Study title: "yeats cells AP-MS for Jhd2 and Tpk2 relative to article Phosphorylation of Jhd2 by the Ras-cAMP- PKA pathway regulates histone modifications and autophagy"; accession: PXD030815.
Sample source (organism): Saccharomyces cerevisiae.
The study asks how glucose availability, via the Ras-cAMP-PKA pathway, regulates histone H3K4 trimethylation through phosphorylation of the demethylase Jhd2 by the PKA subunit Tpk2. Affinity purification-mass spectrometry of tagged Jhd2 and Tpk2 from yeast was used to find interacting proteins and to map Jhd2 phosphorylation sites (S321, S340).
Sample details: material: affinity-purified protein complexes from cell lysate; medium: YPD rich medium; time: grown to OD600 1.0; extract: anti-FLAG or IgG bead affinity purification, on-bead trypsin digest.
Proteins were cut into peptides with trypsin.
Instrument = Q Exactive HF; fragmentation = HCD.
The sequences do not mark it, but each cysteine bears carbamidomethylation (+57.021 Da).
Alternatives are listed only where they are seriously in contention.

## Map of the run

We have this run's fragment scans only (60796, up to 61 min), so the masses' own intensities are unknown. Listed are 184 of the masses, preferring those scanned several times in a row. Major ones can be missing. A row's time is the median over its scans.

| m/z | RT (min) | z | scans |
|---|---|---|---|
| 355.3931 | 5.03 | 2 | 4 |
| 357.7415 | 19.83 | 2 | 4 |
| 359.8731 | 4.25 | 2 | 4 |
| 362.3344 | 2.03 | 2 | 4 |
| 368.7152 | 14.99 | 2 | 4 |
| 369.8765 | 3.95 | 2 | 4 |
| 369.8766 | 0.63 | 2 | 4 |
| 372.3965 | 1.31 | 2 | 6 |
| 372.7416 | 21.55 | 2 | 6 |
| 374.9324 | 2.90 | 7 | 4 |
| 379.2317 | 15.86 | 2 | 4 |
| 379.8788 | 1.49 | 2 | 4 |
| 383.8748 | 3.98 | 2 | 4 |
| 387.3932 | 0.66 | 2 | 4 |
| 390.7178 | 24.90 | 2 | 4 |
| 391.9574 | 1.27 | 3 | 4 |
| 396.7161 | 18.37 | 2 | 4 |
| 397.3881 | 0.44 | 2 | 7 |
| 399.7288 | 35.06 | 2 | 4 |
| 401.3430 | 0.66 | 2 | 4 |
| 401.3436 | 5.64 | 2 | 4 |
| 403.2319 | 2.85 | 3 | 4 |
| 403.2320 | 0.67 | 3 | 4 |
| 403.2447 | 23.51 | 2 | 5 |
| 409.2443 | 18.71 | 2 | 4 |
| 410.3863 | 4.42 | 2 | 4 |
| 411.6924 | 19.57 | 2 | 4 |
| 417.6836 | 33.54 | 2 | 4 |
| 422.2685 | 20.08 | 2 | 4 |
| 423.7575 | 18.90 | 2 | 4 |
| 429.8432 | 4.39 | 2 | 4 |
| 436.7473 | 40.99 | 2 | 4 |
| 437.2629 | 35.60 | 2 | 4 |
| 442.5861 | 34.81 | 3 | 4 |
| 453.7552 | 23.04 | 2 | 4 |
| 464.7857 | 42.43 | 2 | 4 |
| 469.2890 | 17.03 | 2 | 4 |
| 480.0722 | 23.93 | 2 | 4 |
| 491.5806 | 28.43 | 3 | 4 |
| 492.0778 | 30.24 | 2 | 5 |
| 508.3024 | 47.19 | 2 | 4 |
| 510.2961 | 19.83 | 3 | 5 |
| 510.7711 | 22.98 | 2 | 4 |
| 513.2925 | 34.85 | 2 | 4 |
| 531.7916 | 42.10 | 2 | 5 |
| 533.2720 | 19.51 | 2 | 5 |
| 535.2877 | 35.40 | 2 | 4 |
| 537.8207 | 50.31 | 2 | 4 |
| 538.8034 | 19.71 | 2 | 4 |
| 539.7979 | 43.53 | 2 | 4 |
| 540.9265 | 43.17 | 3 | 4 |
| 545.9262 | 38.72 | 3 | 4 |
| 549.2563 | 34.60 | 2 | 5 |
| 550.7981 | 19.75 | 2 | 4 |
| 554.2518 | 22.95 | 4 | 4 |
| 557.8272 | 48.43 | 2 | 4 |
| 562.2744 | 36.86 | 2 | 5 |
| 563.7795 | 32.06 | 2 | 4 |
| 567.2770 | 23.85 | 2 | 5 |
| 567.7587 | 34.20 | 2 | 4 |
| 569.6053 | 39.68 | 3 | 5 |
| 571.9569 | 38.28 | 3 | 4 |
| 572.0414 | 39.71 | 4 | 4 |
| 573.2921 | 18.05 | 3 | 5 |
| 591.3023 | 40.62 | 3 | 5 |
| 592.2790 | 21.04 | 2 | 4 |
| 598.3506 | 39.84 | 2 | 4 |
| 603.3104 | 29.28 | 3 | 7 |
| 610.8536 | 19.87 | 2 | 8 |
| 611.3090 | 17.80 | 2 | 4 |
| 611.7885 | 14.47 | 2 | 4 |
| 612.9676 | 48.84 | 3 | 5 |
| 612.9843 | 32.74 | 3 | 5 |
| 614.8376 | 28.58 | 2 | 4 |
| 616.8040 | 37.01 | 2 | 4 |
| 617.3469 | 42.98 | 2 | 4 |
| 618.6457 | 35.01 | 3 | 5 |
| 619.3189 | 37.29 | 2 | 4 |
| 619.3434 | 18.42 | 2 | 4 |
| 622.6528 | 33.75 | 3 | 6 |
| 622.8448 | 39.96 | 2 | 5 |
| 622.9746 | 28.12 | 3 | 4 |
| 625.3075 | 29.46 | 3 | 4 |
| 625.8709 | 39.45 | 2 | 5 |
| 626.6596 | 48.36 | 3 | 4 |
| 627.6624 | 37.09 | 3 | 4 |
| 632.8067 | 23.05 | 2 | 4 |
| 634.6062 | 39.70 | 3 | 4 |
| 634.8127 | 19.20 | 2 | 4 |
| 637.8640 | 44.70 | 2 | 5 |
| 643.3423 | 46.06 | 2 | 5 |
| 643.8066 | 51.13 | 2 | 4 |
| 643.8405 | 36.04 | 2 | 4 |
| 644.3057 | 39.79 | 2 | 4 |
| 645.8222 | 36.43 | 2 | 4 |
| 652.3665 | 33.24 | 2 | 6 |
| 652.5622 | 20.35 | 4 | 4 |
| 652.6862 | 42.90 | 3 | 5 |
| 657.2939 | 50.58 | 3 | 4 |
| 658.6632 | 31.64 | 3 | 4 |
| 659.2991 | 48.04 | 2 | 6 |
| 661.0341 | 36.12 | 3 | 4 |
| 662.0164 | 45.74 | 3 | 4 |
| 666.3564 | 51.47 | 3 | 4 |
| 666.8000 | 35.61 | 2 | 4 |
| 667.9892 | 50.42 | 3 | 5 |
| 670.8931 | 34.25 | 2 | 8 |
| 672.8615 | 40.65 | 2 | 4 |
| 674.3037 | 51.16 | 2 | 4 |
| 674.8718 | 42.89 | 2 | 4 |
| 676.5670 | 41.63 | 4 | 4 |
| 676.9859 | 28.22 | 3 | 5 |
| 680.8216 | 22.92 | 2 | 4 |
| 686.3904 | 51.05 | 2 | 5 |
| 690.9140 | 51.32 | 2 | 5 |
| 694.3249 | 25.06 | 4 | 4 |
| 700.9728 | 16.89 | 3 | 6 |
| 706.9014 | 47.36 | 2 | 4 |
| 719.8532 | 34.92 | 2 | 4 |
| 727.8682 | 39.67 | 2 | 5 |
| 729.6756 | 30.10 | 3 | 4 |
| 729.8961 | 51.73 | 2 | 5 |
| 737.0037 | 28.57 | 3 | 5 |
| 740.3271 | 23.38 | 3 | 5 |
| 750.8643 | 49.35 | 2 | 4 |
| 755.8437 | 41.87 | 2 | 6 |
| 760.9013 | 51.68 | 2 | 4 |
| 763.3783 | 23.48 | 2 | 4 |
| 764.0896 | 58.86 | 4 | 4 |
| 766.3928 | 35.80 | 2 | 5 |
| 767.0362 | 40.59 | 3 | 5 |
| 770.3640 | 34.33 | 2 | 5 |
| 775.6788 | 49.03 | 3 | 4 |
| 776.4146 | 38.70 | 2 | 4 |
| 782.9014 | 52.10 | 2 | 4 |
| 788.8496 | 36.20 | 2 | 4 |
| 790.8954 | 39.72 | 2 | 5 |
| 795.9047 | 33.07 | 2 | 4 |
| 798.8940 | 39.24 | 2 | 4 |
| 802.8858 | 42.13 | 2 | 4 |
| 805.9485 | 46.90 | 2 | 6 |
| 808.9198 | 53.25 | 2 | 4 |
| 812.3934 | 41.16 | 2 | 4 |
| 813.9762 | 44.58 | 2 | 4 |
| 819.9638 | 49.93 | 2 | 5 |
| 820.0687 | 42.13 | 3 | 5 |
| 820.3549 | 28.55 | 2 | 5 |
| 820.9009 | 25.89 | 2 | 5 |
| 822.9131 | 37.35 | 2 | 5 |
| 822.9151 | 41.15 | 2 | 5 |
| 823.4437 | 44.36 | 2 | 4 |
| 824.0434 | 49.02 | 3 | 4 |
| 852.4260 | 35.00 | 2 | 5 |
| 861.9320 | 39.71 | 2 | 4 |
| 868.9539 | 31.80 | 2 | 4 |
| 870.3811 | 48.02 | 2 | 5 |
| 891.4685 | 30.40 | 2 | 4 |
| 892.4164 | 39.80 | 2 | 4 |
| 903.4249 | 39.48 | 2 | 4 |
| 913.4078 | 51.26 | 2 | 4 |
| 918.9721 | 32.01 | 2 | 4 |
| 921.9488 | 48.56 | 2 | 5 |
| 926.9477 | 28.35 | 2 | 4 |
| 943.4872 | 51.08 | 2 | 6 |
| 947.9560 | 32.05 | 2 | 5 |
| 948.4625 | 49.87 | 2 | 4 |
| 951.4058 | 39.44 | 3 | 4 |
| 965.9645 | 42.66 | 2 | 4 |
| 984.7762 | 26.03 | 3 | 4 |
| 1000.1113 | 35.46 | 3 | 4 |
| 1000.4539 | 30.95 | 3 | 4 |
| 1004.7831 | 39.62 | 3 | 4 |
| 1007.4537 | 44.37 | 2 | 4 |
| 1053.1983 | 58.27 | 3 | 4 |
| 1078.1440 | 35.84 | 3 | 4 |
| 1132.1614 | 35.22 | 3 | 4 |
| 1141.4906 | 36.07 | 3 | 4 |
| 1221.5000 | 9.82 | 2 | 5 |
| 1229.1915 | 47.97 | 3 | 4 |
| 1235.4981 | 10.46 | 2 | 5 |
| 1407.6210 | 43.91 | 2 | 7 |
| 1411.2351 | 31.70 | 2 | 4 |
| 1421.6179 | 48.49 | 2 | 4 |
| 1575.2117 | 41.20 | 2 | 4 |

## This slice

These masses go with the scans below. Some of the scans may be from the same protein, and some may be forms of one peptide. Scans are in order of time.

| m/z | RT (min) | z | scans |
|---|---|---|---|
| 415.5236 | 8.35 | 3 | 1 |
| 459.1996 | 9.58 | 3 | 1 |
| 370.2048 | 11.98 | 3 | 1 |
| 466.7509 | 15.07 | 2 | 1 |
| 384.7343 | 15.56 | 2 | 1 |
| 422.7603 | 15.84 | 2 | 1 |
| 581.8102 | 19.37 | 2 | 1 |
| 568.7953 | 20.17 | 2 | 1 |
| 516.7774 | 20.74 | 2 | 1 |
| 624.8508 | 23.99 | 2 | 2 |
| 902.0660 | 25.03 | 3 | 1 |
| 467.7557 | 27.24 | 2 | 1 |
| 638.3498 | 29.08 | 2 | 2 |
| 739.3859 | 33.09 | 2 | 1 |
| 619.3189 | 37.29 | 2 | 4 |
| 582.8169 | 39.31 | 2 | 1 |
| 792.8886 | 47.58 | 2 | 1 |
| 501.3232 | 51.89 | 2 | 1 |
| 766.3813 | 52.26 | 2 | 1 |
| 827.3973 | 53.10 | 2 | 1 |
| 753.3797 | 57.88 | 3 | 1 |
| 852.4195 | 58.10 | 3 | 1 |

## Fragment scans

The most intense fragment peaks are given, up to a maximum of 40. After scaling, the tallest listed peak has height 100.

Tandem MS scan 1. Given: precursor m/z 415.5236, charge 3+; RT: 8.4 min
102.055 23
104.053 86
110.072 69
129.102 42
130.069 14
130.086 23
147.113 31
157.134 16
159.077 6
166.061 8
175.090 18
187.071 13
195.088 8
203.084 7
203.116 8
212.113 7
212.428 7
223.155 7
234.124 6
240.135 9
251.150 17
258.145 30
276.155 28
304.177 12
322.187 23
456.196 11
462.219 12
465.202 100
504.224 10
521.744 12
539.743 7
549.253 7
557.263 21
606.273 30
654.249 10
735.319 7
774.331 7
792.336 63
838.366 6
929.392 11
Top hit: MALHGEGSGEEK - 0.99
Protein: Small ribosomal subunit protein eS1A (RPS1A, P33442) (or a close relative)
Fragment matches:
102.055 23 immonium E
104.053 86 immonium M
110.072 69 immonium H
129.102 42 y1-H2O
130.069 14 y2-NH3++
130.086 23 y1-NH3
147.113 31 y1
157.134 16 ?
159.077 6 int GE-CO
166.061 8 ?
175.090 18 a2
187.071 13 int GE
195.088 8 int HG
203.084 7 b2
203.116 8 ?
212.113 7 ?
212.428 7 ?
223.155 7 int LH-CO
234.124 6 ?
240.135 9 ?
251.150 17 int LH
258.145 30 y2-H2O
276.155 28 y2
304.177 12 ?
322.187 23 int ALH
456.196 11 y9-H2O++
462.219 12 y4
465.202 100 y9++
504.224 10 ?
521.744 12 y10++
539.743 7 ?
549.253 7 y5
557.263 21 y11++
606.273 30 y6
654.249 10 ?
735.319 7 y7
774.331 7 y8-H2O
792.336 63 y8
838.366 6 ?
929.392 11 y9

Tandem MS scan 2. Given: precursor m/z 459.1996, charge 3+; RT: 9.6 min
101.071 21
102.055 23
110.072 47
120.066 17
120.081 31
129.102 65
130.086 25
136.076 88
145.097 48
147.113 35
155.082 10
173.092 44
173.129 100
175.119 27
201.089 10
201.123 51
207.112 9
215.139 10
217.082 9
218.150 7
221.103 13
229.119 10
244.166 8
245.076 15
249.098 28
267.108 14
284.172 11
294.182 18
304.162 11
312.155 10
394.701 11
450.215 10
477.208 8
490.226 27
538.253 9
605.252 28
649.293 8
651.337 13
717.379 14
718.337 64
Top hit: TAYGGNYDSYHK - 0.70; else anything else - 0.30
Protein: ABC transporter ATP-binding protein ARB1 (ARB1, P40024), if the peptide is right
Fragment matches:
101.071 21 ?
102.055 23 ?
110.072 47 immonium H
120.066 17 ?
120.081 31 ?
129.102 65 y1-H2O
130.086 25 y1-NH3
136.076 88 immonium Y
145.097 48 a2
147.113 35 y1
155.082 10 b2-H2O
173.092 44 b2
173.129 100 ?
175.119 27 ?
201.089 10 ?
201.123 51 ?
207.112 9 ?
215.139 10 ?
217.082 9 ?
218.150 7 ?
221.103 13 ?
229.119 10 ?
244.166 8 ?
245.076 15 ?
249.098 28 ?
267.108 14 ?
284.172 11 y2
294.182 18 ?
304.162 11 ?
312.155 10 ?
394.701 11 ?
450.215 10 ?
477.208 8 ?
490.226 27 ?
538.253 9 ?
605.252 28 ?
649.293 8 y5
651.337 13 ?
717.379 14 ?
718.337 64 ?

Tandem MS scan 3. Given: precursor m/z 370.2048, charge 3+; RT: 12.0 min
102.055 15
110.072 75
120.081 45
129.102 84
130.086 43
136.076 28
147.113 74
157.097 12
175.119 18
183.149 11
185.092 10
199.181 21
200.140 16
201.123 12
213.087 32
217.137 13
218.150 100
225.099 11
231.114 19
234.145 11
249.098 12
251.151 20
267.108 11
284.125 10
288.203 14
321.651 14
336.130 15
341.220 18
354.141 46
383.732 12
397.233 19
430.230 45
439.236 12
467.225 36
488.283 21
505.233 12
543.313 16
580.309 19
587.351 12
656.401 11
Top hit: VSEHLLPDAK - 0.99
Protein: Coatomer subunit beta (SEC26, P41810)
Fragment matches:
102.055 15 immonium E
110.072 75 immonium H
120.081 45 ?
129.102 84 y1-H2O
130.086 43 y1-NH3
136.076 28 ?
147.113 74 y1
157.097 12 ?
175.119 18 ?
183.149 11 ?
185.092 10 ?
199.181 21 ?
200.140 16 y2-H2O
201.123 12 y2-NH3
213.087 32 ?
217.137 13 ?
218.150 100 y2
225.099 11 ?
231.114 19 ?
234.145 11 ?
249.098 12 ?
251.151 20 ?
267.108 11 ?
284.125 10 int PDA
288.203 14 ?
321.651 14 ?
336.130 15 int SEH-H2O
341.220 18 ?
354.141 46 int SEH
383.732 12 ?
397.233 19 y7++
430.230 45 y4
439.236 12 ?
467.225 36 int SEHL
488.283 21 ?
505.233 12 ?
543.313 16 y5
580.309 19 ?
587.351 12 ?
656.401 11 y6

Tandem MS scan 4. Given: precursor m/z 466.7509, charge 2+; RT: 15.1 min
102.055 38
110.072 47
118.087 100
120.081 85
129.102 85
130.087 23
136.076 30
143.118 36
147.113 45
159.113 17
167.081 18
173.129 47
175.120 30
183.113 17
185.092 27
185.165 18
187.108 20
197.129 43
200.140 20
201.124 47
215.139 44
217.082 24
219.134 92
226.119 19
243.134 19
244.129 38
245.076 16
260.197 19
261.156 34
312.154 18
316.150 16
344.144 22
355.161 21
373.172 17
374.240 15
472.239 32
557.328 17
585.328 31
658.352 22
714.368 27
Top hit: KDEVLETV - 0.99
Protein: Small ribosomal subunit protein eS1A (RPS1A, P33442) (or a close relative)
Fragment matches:
102.055 38 immonium E
110.072 47 ?
118.087 100 y1
120.081 85 ?
129.102 85 ?
130.087 23 ?
136.076 30 ?
143.118 36 ?
147.113 45 ?
159.113 17 ?
167.081 18 ?
173.129 47 ?
175.120 30 ?
183.113 17 ?
185.092 27 ?
185.165 18 ?
187.108 20 ?
197.129 43 ?
200.140 20 ?
201.124 47 y2-H2O
215.139 44 ?
217.082 24 ?
219.134 92 y2
226.119 19 b2-H2O
243.134 19 ?
244.129 38 b2
245.076 16 ?
260.197 19 ?
261.156 34 ?
312.154 18 ?
316.150 16 ?
344.144 22 int DEV
355.161 21 b3-H2O
373.172 17 b3
374.240 15 ?
472.239 32 b4
557.328 17 a5
585.328 31 b5
658.352 22 ?
714.368 27 b6

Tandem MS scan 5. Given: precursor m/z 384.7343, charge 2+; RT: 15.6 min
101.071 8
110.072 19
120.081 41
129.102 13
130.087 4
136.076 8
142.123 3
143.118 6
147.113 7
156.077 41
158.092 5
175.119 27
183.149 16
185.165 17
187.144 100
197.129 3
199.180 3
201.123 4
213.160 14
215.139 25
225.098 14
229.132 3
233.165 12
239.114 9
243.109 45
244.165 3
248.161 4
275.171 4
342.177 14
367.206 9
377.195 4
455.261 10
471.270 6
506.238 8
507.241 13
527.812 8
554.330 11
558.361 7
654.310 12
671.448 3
Top hit: TLVLVSH - 0.99
Protein: ABC transporter ATP-binding protein ARB1 (ARB1, P40024)
Fragment matches:
101.071 8 ?
110.072 19 immonium H
120.081 41 ?
129.102 13 ?
130.087 4 ?
136.076 8 ?
142.123 3 ?
143.118 6 ?
147.113 7 ?
156.077 41 y1
158.092 5 ?
175.119 27 ?
183.149 16 ?
185.165 17 int LV-CO
187.144 100 a2
197.129 3 b2-H2O
199.180 3 ?
201.123 4 ?
213.160 14 int LV
215.139 25 b2
225.098 14 y2-H2O
229.132 3 ?
233.165 12 ?
239.114 9 ?
243.109 45 y2
244.165 3 ?
248.161 4 ?
275.171 4 ?
342.177 14 y3
367.206 9 ?
377.195 4 ?
455.261 10 y4
471.270 6 ?
506.238 8 ?
507.241 13 ?
527.812 8 ?
554.330 11 y5
558.361 7 ?
654.310 12 ?
671.448 3 ?

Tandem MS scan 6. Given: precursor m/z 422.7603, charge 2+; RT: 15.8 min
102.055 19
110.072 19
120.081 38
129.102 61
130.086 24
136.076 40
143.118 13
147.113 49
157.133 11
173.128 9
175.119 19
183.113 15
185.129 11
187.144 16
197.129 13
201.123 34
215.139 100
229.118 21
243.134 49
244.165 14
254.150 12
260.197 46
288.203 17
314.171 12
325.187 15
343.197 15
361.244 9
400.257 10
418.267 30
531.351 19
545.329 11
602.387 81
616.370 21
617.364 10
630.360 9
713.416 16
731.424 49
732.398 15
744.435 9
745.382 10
Top hit: LEALGTLK - 0.99
Protein: Ribosome quality control complex subunit 2 (RQC2, Q12532)
Fragment matches:
102.055 19 immonium E
110.072 19 ?
120.081 38 ?
129.102 61 y1-H2O
130.086 24 y1-NH3
136.076 40 ?
143.118 13 ?
147.113 49 y1
157.133 11 int AL-CO
173.128 9 ?
175.119 19 ?
183.113 15 ?
185.129 11 int AL
187.144 16 ?
197.129 13 ?
201.123 34 y4-NH3++
215.139 100 a2
229.118 21 ?
243.134 49 b2
244.165 14 ?
254.150 12 ?
260.197 46 y2
288.203 17 ?
314.171 12 b3
325.187 15 ?
343.197 15 int ALGT
361.244 9 y3
400.257 10 y4-H2O
418.267 30 y4
531.351 19 y5
545.329 11 ?
602.387 81 y6
616.370 21 ?
617.364 10 ?
630.360 9 ?
713.416 16 y7-H2O
731.424 49 y7
732.398 15 ?
744.435 9 ?
745.382 10 ?

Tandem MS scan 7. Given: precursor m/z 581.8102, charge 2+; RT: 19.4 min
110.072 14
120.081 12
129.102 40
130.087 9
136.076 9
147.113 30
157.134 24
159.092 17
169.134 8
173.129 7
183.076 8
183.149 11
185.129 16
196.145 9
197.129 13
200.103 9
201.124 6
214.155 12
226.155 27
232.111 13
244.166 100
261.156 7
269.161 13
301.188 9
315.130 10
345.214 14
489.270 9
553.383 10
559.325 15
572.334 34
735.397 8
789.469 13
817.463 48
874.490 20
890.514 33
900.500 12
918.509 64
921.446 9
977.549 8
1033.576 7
Top hit: AQDIFVVENK - 0.90
Protein: ABC transporter ATP-binding protein ARB1 (ARB1, P40024)
Fragment matches:
110.072 14 ?
120.081 12 immonium F
129.102 40 y1-H2O
130.087 9 y1-NH3
136.076 9 ?
147.113 30 y1
157.134 24 ?
159.092 17 ?
169.134 8 ?
173.129 7 ?
183.076 8 b2-NH3
183.149 11 ?
185.129 16 ?
196.145 9 ?
197.129 13 ?
200.103 9 b2
201.124 6 ?
214.155 12 ?
226.155 27 ?
232.111 13 ?
244.166 100 ?
261.156 7 y2
269.161 13 ?
301.188 9 ?
315.130 10 b3
345.214 14 ?
489.270 9 y4
553.383 10 ?
559.325 15 ?
572.334 34 ?
735.397 8 ?
789.469 13 ?
817.463 48 ?
874.490 20 ?
890.514 33 ?
900.500 12 ?
918.509 64 ?
921.446 9 ?
977.549 8 ?
1033.576 7 ?

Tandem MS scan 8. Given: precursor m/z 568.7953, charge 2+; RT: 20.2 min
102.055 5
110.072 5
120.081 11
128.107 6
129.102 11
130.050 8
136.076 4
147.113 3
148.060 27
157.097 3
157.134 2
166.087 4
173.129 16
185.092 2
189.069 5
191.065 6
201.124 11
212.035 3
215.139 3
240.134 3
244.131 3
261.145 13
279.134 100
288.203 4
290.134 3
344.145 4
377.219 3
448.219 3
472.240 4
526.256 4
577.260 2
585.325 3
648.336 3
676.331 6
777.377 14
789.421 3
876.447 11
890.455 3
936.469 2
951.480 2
Top hit: VTGFKDEVLE - 0.99
Protein: Small ribosomal subunit protein eS1A (RPS1A, P33442)
Fragment matches:
102.055 5 immonium E
110.072 5 ?
120.081 11 immonium F
128.107 6 ?
129.102 11 ?
130.050 8 y1-H2O
136.076 4 ?
147.113 3 ?
148.060 27 y1
157.097 3 ?
157.134 2 ?
166.087 4 ?
173.129 16 a2
185.092 2 ?
189.069 5 ?
191.065 6 ?
201.124 11 b2
212.035 3 ?
215.139 3 ?
240.134 3 b3-H2O
244.131 3 ?
261.145 13 y2
279.134 100 ?
288.203 4 ?
290.134 3 ?
344.145 4 int DEV
377.219 3 ?
448.219 3 int GFKD
472.240 4 int KDEV
526.256 4 ?
577.260 2 ?
585.325 3 ?
648.336 3 b6
676.331 6 ?
777.377 14 b7
789.421 3 ?
876.447 11 b8
890.455 3 ?
936.469 2 y8
951.480 2 ?

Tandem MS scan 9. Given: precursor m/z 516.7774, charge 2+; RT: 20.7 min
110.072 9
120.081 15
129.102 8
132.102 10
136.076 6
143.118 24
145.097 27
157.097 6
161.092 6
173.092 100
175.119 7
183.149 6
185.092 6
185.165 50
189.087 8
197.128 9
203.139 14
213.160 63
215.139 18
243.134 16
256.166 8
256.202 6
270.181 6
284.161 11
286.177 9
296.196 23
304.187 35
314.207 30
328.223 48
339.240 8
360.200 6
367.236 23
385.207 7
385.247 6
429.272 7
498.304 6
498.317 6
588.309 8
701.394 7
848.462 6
Top hit: SPFLIDQGR - 0.90
Protein: Leucine carboxyl methyltransferase 1 (PPM1, Q04081)
Fragment matches:
110.072 9 ?
120.081 15 immonium F
129.102 8 ?
132.102 10 ?
136.076 6 ?
143.118 24 ?
145.097 27 ?
157.097 6 a2
161.092 6 ?
173.092 100 ?
175.119 7 y1
183.149 6 ?
185.092 6 b2
185.165 50 ?
189.087 8 ?
197.128 9 ?
203.139 14 ?
213.160 63 ?
215.139 18 ?
243.134 16 ?
256.166 8 ?
256.202 6 ?
270.181 6 ?
284.161 11 ?
286.177 9 ?
296.196 23 ?
304.187 35 ?
314.207 30 ?
328.223 48 ?
339.240 8 ?
360.200 6 y3
367.236 23 ?
385.207 7 ?
385.247 6 ?
429.272 7 ?
498.304 6 ?
498.317 6 ?
588.309 8 y5
701.394 7 y6
848.462 6 y7

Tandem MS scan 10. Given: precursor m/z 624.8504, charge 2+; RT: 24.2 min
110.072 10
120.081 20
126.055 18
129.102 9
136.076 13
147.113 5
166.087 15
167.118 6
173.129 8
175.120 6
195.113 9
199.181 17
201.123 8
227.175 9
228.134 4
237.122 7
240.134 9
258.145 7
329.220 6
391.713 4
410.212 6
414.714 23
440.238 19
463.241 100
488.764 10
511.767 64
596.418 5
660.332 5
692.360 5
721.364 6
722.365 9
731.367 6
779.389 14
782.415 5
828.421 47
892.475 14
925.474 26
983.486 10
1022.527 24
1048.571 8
Top hit: VTGVLSSLETSR - 0.85; else anything else - 0.15
Protein: ABC transporter ATP-binding protein ARB1 (ARB1, P40024)
Fragment matches:
110.072 10 ?
120.081 20 ?
126.055 18 ?
129.102 9 ?
136.076 13 ?
147.113 5 ?
166.087 15 ?
167.118 6 ?
173.129 8 a2
175.120 6 y1
195.113 9 ?
199.181 17 ?
201.123 8 b2
227.175 9 ?
228.134 4 ?
237.122 7 ?
240.134 9 b3-H2O
258.145 7 b3
329.220 6 ?
391.713 4 ?
410.212 6 ?
414.714 23 ?
440.238 19 ?
463.241 100 ?
488.764 10 ?
511.767 64 ?
596.418 5 ?
660.332 5 ?
692.360 5 y6
721.364 6 ?
722.365 9 ?
731.367 6 ?
779.389 14 y7
782.415 5 ?
828.421 47 ?
892.475 14 y8
925.474 26 ?
983.486 10 ?
1022.527 24 ?
1048.571 8 y10

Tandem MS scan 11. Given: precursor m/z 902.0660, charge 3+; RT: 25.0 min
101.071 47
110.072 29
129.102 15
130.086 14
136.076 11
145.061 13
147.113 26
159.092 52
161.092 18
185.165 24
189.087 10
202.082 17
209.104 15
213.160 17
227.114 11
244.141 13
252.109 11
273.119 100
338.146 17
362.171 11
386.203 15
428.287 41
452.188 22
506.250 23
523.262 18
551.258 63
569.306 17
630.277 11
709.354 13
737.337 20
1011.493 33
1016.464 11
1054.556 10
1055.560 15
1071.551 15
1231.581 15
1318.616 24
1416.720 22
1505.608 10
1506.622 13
Top hit: SRPLDGSSTDNEMDWPQEHEMIK selected as M+2 - 0.90
Protein: Ribosome quality control complex subunit 2 (RQC2, Q12532)
Fragment matches:
101.071 47 immonium Q
110.072 29 immonium H
129.102 15 y1-H2O
130.086 14 y1-NH3
136.076 11 ?
145.061 13 ?
147.113 26 y1
159.092 52 immonium W
161.092 18 ?
185.165 24 ?
189.087 10 ?
202.082 17 ?
209.104 15 ?
213.160 17 ?
227.114 11 b2-NH3
244.141 13 b2
252.109 11 ?
273.119 100 ?
338.146 17 ?
362.171 11 ?
386.203 15 ?
428.287 41 ?
452.188 22 ?
506.250 23 y8++
523.262 18 ?
551.258 63 ?
569.306 17 b5
630.277 11 b12++
709.354 13 ?
737.337 20 ?
1011.493 33 y8
1016.464 11 b10
1054.556 10 ?
1055.560 15 ?
1071.551 15 ?
1231.581 15 ?
1318.616 24 ?
1416.720 22 ?
1505.608 10 b14
1506.622 13 b14 isotope

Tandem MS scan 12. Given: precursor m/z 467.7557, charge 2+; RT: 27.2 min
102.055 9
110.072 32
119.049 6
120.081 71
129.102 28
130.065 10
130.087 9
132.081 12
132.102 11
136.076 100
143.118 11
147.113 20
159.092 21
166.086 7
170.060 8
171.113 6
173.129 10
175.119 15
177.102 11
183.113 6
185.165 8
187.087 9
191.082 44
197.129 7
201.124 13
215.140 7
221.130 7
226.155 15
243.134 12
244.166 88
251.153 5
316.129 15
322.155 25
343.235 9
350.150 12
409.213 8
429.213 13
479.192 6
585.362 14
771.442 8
Top hit: YWEIVPK - 0.99
Protein: Coatomer subunit beta (SEC26, P41810)
Fragment matches:
102.055 9 immonium E
110.072 32 ?
119.049 6 ?
120.081 71 ?
129.102 28 y1-H2O
130.065 10 ?
130.087 9 y1-NH3
132.081 12 ?
132.102 11 ?
136.076 100 immonium Y
143.118 11 ?
147.113 20 y1
159.092 21 immonium W
166.086 7 ?
170.060 8 ?
171.113 6 ?
173.129 10 ?
175.119 15 ?
177.102 11 ?
183.113 6 ?
185.165 8 ?
187.087 9 ?
191.082 44 ?
197.129 7 int VP
201.124 13 ?
215.140 7 int EI-CO
221.130 7 ?
226.155 15 y2-H2O
243.134 12 int EI
244.166 88 y2
251.153 5 ?
316.129 15 int WE
322.155 25 a2
343.235 9 y3
350.150 12 b2
409.213 8 ?
429.213 13 int WEI
479.192 6 b3
585.362 14 y5
771.442 8 y6

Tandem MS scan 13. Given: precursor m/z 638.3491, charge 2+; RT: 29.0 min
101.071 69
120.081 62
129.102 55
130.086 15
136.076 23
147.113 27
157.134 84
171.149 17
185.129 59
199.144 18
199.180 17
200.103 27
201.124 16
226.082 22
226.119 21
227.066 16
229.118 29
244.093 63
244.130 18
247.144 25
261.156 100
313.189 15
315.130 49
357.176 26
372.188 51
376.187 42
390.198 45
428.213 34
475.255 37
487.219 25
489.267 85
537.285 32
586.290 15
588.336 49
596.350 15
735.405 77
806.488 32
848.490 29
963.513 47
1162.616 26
Against scan 7, this peptide measures about 113.08 Da heavier. The peaks in common include scan 7's y1, y2 and y4. Shifted by that mass: that scan's b2 to 313.189 (b3 here), b3 to 428.213 (b4 here).
Top hit: IAQDIFVVENK - 0.99
Protein: ABC transporter ATP-binding protein ARB1 (ARB1, P40024)
Fragment matches:
101.071 69 immonium Q
120.081 62 immonium F
129.102 55 y1-H2O
130.086 15 y1-NH3
136.076 23 ?
147.113 27 y1
157.134 84 a2
171.149 17 int VV-CO
185.129 59 b2
199.144 18 int VV
199.180 17 ?
200.103 27 int AQ
201.124 16 int DI-CO
226.082 22 ?
226.119 21 ?
227.066 16 ?
229.118 29 int DI
244.093 63 int QD
244.130 18 y2-NH3
247.144 25 int FV
261.156 100 y2
313.189 15 b3
315.130 49 int AQD
357.176 26 int QDI
372.188 51 y3-H2O
376.187 42 int DIF
390.198 45 y3
428.213 34 b4
475.255 37 int DIFV
487.219 25 ?
489.267 85 y4
537.285 32 y9-H2O++
586.290 15 ?
588.336 49 y5
596.350 15 ?
735.405 77 y6
806.488 32 ?
848.490 29 y7
963.513 47 y8
1162.616 26 y10

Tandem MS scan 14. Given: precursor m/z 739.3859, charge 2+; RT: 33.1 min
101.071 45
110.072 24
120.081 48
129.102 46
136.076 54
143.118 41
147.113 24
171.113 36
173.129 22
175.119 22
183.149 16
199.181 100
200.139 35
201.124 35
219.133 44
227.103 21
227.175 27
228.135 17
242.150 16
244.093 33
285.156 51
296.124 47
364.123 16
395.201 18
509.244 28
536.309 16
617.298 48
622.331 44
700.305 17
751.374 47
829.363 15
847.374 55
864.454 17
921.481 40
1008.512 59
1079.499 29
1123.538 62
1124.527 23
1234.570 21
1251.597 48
Top hit: LIQDSGLELNYGR - 0.99
Protein: ABC transporter ATP-binding protein ARB1 (ARB1, P40024)
Fragment matches:
101.071 45 immonium Q
110.072 24 ?
120.081 48 ?
129.102 46 ?
136.076 54 immonium Y
143.118 41 int GL-CO
147.113 24 ?
171.113 36 int GL
173.129 22 ?
175.119 22 y1
183.149 16 ?
199.181 100 a2
200.139 35 int LN-CO
201.124 35 ?
219.133 44 ?
227.103 21 ?
227.175 27 b2
228.135 17 int LN
242.150 16 int IQ
244.093 33 int QD
285.156 51 ?
296.124 47 ?
364.123 16 ?
395.201 18 y3
509.244 28 y4
536.309 16 ?
617.298 48 y11-H2O++
622.331 44 y5
700.305 17 ?
751.374 47 y6
829.363 15 ?
847.374 55 ?
864.454 17 y7
921.481 40 y8
1008.512 59 y9
1079.499 29 ?
1123.538 62 y10
1124.527 23 ?
1234.570 21 y11-NH3
1251.597 48 y11

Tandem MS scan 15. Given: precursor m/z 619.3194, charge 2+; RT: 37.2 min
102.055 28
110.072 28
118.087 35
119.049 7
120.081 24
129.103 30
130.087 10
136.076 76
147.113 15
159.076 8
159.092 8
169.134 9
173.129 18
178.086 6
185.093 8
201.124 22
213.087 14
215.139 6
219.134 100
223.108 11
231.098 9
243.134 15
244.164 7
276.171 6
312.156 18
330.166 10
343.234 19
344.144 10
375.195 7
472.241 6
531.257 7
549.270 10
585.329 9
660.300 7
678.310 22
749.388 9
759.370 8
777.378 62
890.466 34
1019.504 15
Compared with scan 4, the neutral mass is about 305.14 Da heavier. Shared peaks include scan 4's y1 and y2. Shifted by that mass: scan 4's b2 to 549.270 (b5 here), b3 to 678.310 (b6 here), b4 to 777.378 (b7 here), b5 to 890.466 (b8 here), b6 to 1019.504 (b9 here).
Top hit: TGFKDEVLETV - 0.99
Protein: Small ribosomal subunit protein eS1A (RPS1A, P33442)
Fragment matches:
102.055 28 immonium E
110.072 28 ?
118.087 35 y1
119.049 7 ?
120.081 24 immonium F
129.103 30 ?
130.087 10 ?
136.076 76 ?
147.113 15 ?
159.076 8 b2
159.092 8 ?
169.134 9 ?
173.129 18 ?
178.086 6 ?
185.093 8 ?
201.124 22 y2-H2O
213.087 14 int ET-H2O
215.139 6 int LE-CO
219.134 100 y2
223.108 11 ?
231.098 9 int ET
243.134 15 int LE
244.164 7 ?
276.171 6 int FK
312.156 18 ?
330.166 10 y3-H2O
343.234 19 ?
344.144 10 int DEV
375.195 7 ?
472.241 6 int KDEV
531.257 7 b5-H2O
549.270 10 b5
585.329 9 ?
660.300 7 b6-H2O
678.310 22 b6
749.388 9 a7
759.370 8 b7-H2O
777.378 62 b7
890.466 34 b8
1019.504 15 b9

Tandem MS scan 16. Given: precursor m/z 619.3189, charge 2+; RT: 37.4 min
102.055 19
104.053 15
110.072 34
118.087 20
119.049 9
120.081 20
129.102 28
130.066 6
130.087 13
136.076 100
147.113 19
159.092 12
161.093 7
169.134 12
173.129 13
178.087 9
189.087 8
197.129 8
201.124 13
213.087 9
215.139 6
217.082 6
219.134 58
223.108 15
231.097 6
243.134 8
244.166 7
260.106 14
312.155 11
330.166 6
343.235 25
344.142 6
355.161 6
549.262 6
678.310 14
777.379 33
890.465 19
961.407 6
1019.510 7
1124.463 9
Same precursor as scan 15 and at about the same time. Recurring here: scan 15's b5, b6, b7, b8, b9, y1 and y2.
Top hit: TGFKDEVLETV - 0.99
Protein: Small ribosomal subunit protein eS1A (RPS1A, P33442)
Fragment matches:
102.055 19 immonium E
104.053 15 ?
110.072 34 ?
118.087 20 y1
119.049 9 ?
120.081 20 immonium F
129.102 28 ?
130.066 6 ?
130.087 13 ?
136.076 100 ?
147.113 19 ?
159.092 12 ?
161.093 7 ?
169.134 12 ?
173.129 13 ?
178.087 9 ?
189.087 8 ?
197.129 8 ?
201.124 13 y2-H2O
213.087 9 ?
215.139 6 ?
217.082 6 ?
219.134 58 y2
223.108 15 ?
231.097 6 ?
243.134 8 ?
244.166 7 ?
260.106 14 ?
312.155 11 ?
330.166 6 y3-H2O
343.235 25 ?
344.142 6 ?
355.161 6 ?
549.262 6 b5
678.310 14 b6
777.379 33 b7
890.465 19 b8
961.407 6 ?
1019.510 7 b9
1124.463 9 ?

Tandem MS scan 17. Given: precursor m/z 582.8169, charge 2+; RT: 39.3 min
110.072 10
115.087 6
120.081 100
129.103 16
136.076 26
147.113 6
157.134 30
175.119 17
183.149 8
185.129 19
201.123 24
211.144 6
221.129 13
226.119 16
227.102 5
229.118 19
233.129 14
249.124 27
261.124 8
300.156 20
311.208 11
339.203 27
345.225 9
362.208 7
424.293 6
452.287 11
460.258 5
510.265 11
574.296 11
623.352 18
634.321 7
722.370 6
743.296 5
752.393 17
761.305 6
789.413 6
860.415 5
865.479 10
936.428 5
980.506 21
Top hit: ALDLEIATYR - 0.98
Protein: Keratin, type II cytoskeletal 1 (KRT1, P04264, Homo sapiens) (or a close relative), a common contaminant
Fragment matches:
110.072 10 ?
115.087 6 ?
120.081 100 ?
129.103 16 ?
136.076 26 immonium Y
147.113 6 ?
157.134 30 a2
175.119 17 y1
183.149 8 ?
185.129 19 b2
201.123 24 ?
211.144 6 ?
221.129 13 ?
226.119 16 ?
227.102 5 ?
229.118 19 ?
233.129 14 ?
249.124 27 ?
261.124 8 ?
300.156 20 b3
311.208 11 ?
339.203 27 ?
345.225 9 ?
362.208 7 ?
424.293 6 ?
452.287 11 ?
460.258 5 ?
510.265 11 y4
574.296 11 ?
623.352 18 y5
634.321 7 ?
722.370 6 ?
743.296 5 ?
752.393 17 y6
761.305 6 ?
789.413 6 ?
860.415 5 ?
865.479 10 y7
936.428 5 ?
980.506 21 y8

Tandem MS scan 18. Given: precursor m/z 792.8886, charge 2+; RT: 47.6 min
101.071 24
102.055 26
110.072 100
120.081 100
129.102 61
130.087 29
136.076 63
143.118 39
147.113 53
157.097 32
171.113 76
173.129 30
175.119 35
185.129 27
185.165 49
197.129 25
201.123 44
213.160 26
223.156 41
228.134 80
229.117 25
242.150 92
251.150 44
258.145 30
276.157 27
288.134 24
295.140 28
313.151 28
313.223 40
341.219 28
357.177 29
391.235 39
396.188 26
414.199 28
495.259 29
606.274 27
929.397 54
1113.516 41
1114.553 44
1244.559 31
Compared with scan 1, the neutral mass is about 340.21 Da heavier. Shared peaks include that scan's y1, y2, y6 and y9.
Top hit: VGALMALHGEGSGEEK - 0.99
Protein: Small ribosomal subunit protein eS1A (RPS1A, P33442) (or a close relative)
Fragment matches:
101.071 24 ?
102.055 26 immonium E
110.072 100 immonium H
120.081 100 ?
129.102 61 a2
130.087 29 y1-NH3
136.076 63 ?
143.118 39 ?
147.113 53 y1
157.097 32 b2
171.113 76 ?
173.129 30 ?
175.119 35 ?
185.129 27 ?
185.165 49 ?
197.129 25 ?
201.123 44 ?
213.160 26 ?
223.156 41 ?
228.134 80 b3
229.117 25 ?
242.150 92 int GAL
251.150 44 ?
258.145 30 y2-H2O
276.157 27 y2
288.134 24 ?
295.140 28 ?
313.151 28 ?
313.223 40 a4
341.219 28 b4
357.177 29 ?
391.235 39 ?
396.188 26 ?
414.199 28 ?
495.259 29 ?
606.274 27 y6
929.397 54 y9
1113.516 41 y11
1114.553 44 ?
1244.559 31 y12

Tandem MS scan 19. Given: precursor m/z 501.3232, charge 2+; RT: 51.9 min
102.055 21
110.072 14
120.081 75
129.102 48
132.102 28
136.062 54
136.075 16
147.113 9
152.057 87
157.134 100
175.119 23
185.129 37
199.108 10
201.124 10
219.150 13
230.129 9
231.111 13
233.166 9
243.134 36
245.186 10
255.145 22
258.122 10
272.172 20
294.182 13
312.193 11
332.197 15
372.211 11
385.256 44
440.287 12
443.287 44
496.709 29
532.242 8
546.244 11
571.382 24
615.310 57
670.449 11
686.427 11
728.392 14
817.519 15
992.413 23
Top hit: ALFVKPTLL - 0.99
Protein: ABC transporter ATP-binding protein ARB1 (ARB1, P40024)
Fragment matches:
102.055 21 ?
110.072 14 ?
120.081 75 immonium F
129.102 48 ?
132.102 28 y1
136.062 54 ?
136.075 16 ?
147.113 9 ?
152.057 87 ?
157.134 100 a2
175.119 23 ?
185.129 37 b2
199.108 10 ?
201.124 10 ?
219.150 13 ?
230.129 9 ?
231.111 13 ?
233.166 9 ?
243.134 36 ?
245.186 10 y2
255.145 22 ?
258.122 10 ?
272.172 20 ?
294.182 13 int PTL-H2O
312.193 11 int PTL
332.197 15 b3
372.211 11 ?
385.256 44 ?
440.287 12 int KPTL
443.287 44 y4
496.709 29 ?
532.242 8 ?
546.244 11 ?
571.382 24 y5
615.310 57 ?
670.449 11 y6
686.427 11 ?
728.392 14 ?
817.519 15 y7
992.413 23 ?

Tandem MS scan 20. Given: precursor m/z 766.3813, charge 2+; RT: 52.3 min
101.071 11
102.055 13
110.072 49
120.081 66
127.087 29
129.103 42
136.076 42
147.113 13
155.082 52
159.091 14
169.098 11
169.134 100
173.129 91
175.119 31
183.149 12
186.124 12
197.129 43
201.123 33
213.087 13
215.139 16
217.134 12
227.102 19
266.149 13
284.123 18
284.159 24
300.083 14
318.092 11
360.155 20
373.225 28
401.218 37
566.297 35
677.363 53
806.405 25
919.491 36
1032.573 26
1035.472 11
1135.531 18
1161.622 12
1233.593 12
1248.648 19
Top hit: GPESELLEPLYER - 0.90
Protein: ABC transporter ATP-binding protein ARB1 (ARB1, P40024)
Fragment matches:
101.071 11 ?
102.055 13 immonium E
110.072 49 ?
120.081 66 ?
127.087 29 a2
129.103 42 ?
136.076 42 immonium Y
147.113 13 ?
155.082 52 b2
159.091 14 ?
169.098 11 ?
169.134 100 ?
173.129 91 ?
175.119 31 y1
183.149 12 ?
186.124 12 ?
197.129 43 ?
201.123 33 ?
213.087 13 ?
215.139 16 ?
217.134 12 ?
227.102 19 ?
266.149 13 ?
284.123 18 b3
284.159 24 ?
300.083 14 ?
318.092 11 ?
360.155 20 ?
373.225 28 ?
401.218 37 ?
566.297 35 ?
677.363 53 y5
806.405 25 y6
919.491 36 y7
1032.573 26 y8
1035.472 11 ?
1135.531 18 ?
1161.622 12 y9
1233.593 12 ?
1248.648 19 y10

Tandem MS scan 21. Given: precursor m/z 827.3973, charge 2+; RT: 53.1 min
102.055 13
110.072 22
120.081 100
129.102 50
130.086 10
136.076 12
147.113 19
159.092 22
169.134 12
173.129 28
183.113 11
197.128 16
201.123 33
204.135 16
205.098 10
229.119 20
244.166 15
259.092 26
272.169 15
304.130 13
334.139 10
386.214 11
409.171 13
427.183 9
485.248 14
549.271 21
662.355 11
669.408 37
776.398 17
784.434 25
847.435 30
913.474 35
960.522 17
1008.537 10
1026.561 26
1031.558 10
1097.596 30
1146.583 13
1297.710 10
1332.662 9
Top hit: SSFGEDALANLCIEK - 0.90
Protein: Coatomer subunit beta (SEC26, P41810)
Fragment matches:
102.055 13 immonium E
110.072 22 ?
120.081 100 immonium F
129.102 50 y1-H2O
130.086 10 y1-NH3
136.076 12 ?
147.113 19 y1
159.092 22 ?
169.134 12 ?
173.129 28 ?
183.113 11 ?
197.128 16 ?
201.123 33 ?
204.135 16 ?
205.098 10 ?
229.119 20 ?
244.166 15 ?
259.092 26 ?
272.169 15 ?
304.130 13 b3-H2O
334.139 10 int FGE
386.214 11 ?
409.171 13 ?
427.183 9 ?
485.248 14 ?
549.271 21 y4
662.355 11 y5
669.408 37 ?
776.398 17 y6
784.434 25 ?
847.435 30 y7
913.474 35 ?
960.522 17 y8
1008.537 10 ?
1026.561 26 ?
1031.558 10 y9
1097.596 30 ?
1146.583 13 y10
1297.710 10 ?
1332.662 9 ?

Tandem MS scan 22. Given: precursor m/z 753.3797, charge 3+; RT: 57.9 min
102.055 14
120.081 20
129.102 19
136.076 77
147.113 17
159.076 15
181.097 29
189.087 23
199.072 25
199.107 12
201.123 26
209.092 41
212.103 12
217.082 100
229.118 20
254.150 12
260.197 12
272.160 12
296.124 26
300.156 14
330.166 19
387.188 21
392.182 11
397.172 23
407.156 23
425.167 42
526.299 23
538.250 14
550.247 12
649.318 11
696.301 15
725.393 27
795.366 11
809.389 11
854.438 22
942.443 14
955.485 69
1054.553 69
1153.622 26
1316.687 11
Top hit: EPSELSALDYVVTEAQHELK - 0.90
Protein: ABC transporter ATP-binding protein ARB1 (ARB1, P40024)
Fragment matches:
102.055 14 a1
120.081 20 ?
129.102 19 y1-H2O
136.076 77 immonium Y
147.113 17 y1
159.076 15 int SA
181.097 29 ?
189.087 23 int SE-CO
199.072 25 int SE-H2O
199.107 12 a2
201.123 26 int LS
209.092 41 b2-H2O
212.103 12 ?
217.082 100 int SE
229.118 20 int LD
254.150 12 int LSA-H2O
260.197 12 y2
272.160 12 int LSA
296.124 26 b3-H2O
300.156 14 int ALD
330.166 19 int SEL
387.188 21 int SALD
392.182 11 int LDY
397.172 23 ?
407.156 23 ?
425.167 42 b4-H2O
526.299 23 y4
538.250 14 b5-H2O
550.247 12 ?
649.318 11 ?
696.301 15 ?
725.393 27 y6
795.366 11 ?
809.389 11 ?
854.438 22 y7
942.443 14 b9
955.485 69 y8
1054.553 69 y9
1153.622 26 y10
1316.687 11 y11

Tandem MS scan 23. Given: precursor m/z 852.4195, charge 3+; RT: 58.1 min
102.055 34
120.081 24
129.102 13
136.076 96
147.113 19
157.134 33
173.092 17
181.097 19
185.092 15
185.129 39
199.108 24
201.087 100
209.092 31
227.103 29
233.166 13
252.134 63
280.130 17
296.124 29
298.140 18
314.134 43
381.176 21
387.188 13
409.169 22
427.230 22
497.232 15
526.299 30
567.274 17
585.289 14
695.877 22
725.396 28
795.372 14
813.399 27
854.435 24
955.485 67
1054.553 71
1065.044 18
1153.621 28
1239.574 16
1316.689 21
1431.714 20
Against scan 22, this peptide measures about 297.12 Da heavier. Recurring here: that scan's y1, y4, y6, y7, y8, y9, y10 and y11. Shifted by that mass: scan 22's b9 to 1239.574 (b12 here).
Top hit: EPAEPSELSALDYVVTEAQHELK - 0.99
Protein: ABC transporter ATP-binding protein ARB1 (ARB1, P40024)
Fragment matches:
102.055 34 a1
120.081 24 ?
129.102 13 y1-H2O
136.076 96 immonium Y
147.113 19 y1
157.134 33 int AL-CO
173.092 17 int AE-CO
181.097 19 ?
185.092 15 int PS
185.129 39 int AL
199.108 24 a2
201.087 100 int AE
209.092 31 b2-H2O
227.103 29 b2
233.166 13 ?
252.134 63 ?
280.130 17 b3-H2O
296.124 29 int EPS-H2O
298.140 18 b3
314.134 43 int EPS
381.176 21 ?
387.188 13 int SALD
409.169 22 b4-H2O
427.230 22 ?
497.232 15 ?
526.299 30 y4
567.274 17 ?
585.289 14 int PSELSA
695.877 22 ?
725.396 28 y6
795.372 14 ?
813.399 27 ?
854.435 24 y7
955.485 67 y8
1054.553 71 y9
1065.044 18 y19++
1153.621 28 y10
1239.574 16 b12
1316.689 21 y11
1431.714 20 y12

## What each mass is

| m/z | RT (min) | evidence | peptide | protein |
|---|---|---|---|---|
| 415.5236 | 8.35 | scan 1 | MALHGEGSGEEK | RPS1A (or a close relative) |
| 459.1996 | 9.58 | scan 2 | TAYGGNYDSYHK (uncertain) | ARB1, if the peptide is right |
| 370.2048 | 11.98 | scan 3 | VSEHLLPDAK | SEC26 |
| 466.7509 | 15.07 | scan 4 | KDEVLETV | RPS1A (or a close relative) |
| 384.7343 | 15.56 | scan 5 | TLVLVSH | ARB1 |
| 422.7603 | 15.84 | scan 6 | LEALGTLK | RQC2 |
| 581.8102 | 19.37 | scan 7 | AQDIFVVENK | ARB1 |
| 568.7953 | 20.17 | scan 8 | VTGFKDEVLE | RPS1A |
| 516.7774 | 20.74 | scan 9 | SPFLIDQGR | PPM1 |
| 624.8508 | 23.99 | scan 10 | VTGVLSSLETSR | ARB1 |
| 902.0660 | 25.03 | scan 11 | SRPLDGSSTDNEMDWPQEHEMIK selected as M+2 | RQC2 |
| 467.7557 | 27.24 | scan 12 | YWEIVPK | SEC26 |
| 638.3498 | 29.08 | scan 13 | IAQDIFVVENK | ARB1 |
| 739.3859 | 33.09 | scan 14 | LIQDSGLELNYGR | ARB1 |
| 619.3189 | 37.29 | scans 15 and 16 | TGFKDEVLETV | RPS1A |
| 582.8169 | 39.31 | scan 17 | ALDLEIATYR | KRT1 of Homo sapiens (or a close relative), a contaminant |
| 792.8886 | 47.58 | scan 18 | VGALMALHGEGSGEEK | RPS1A (or a close relative) |
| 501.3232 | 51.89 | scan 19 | ALFVKPTLL | ARB1 |
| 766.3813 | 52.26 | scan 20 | GPESELLEPLYER | ARB1 |
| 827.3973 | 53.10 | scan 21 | SSFGEDALANLCIEK | SEC26 |
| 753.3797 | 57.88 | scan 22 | EPSELSALDYVVTEAQHELK | ARB1 |
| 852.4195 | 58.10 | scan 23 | EPAEPSELSALDYVVTEAQHELK | ARB1 |

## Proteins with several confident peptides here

- Scans 1, 4, 8, 15, 16 and 18: 5 peptides of Small ribosomal subunit protein eS1A (RPS1A, P33442). These scans cover residues 225-240 and 244-255 of its 255 residues. 3 of the peptides could also come from a close relative.
- Scans 3, 12 and 21: 3 peptides of Coatomer subunit beta (SEC26, P41810). These scans cover residues 83-89, 167-176 and 916-930 of its 973 residues.
- Scans 5, 7, 10, 13, 14, 19, 20, 22 and 23: 9 peptides of ABC transporter ATP-binding protein ARB1 (ARB1, P40024). These scans cover residues 69-80, 96-108, 145-167, 181-193, 240-248, 275-281 and 578-588 of its 610 residues. Scan 2 may belong here too.
- Scans 6 and 11: 2 peptides of Ribosome quality control complex subunit 2 (RQC2, Q12532). These scans cover residues 863-870 and 976-998 of its 1038 residues.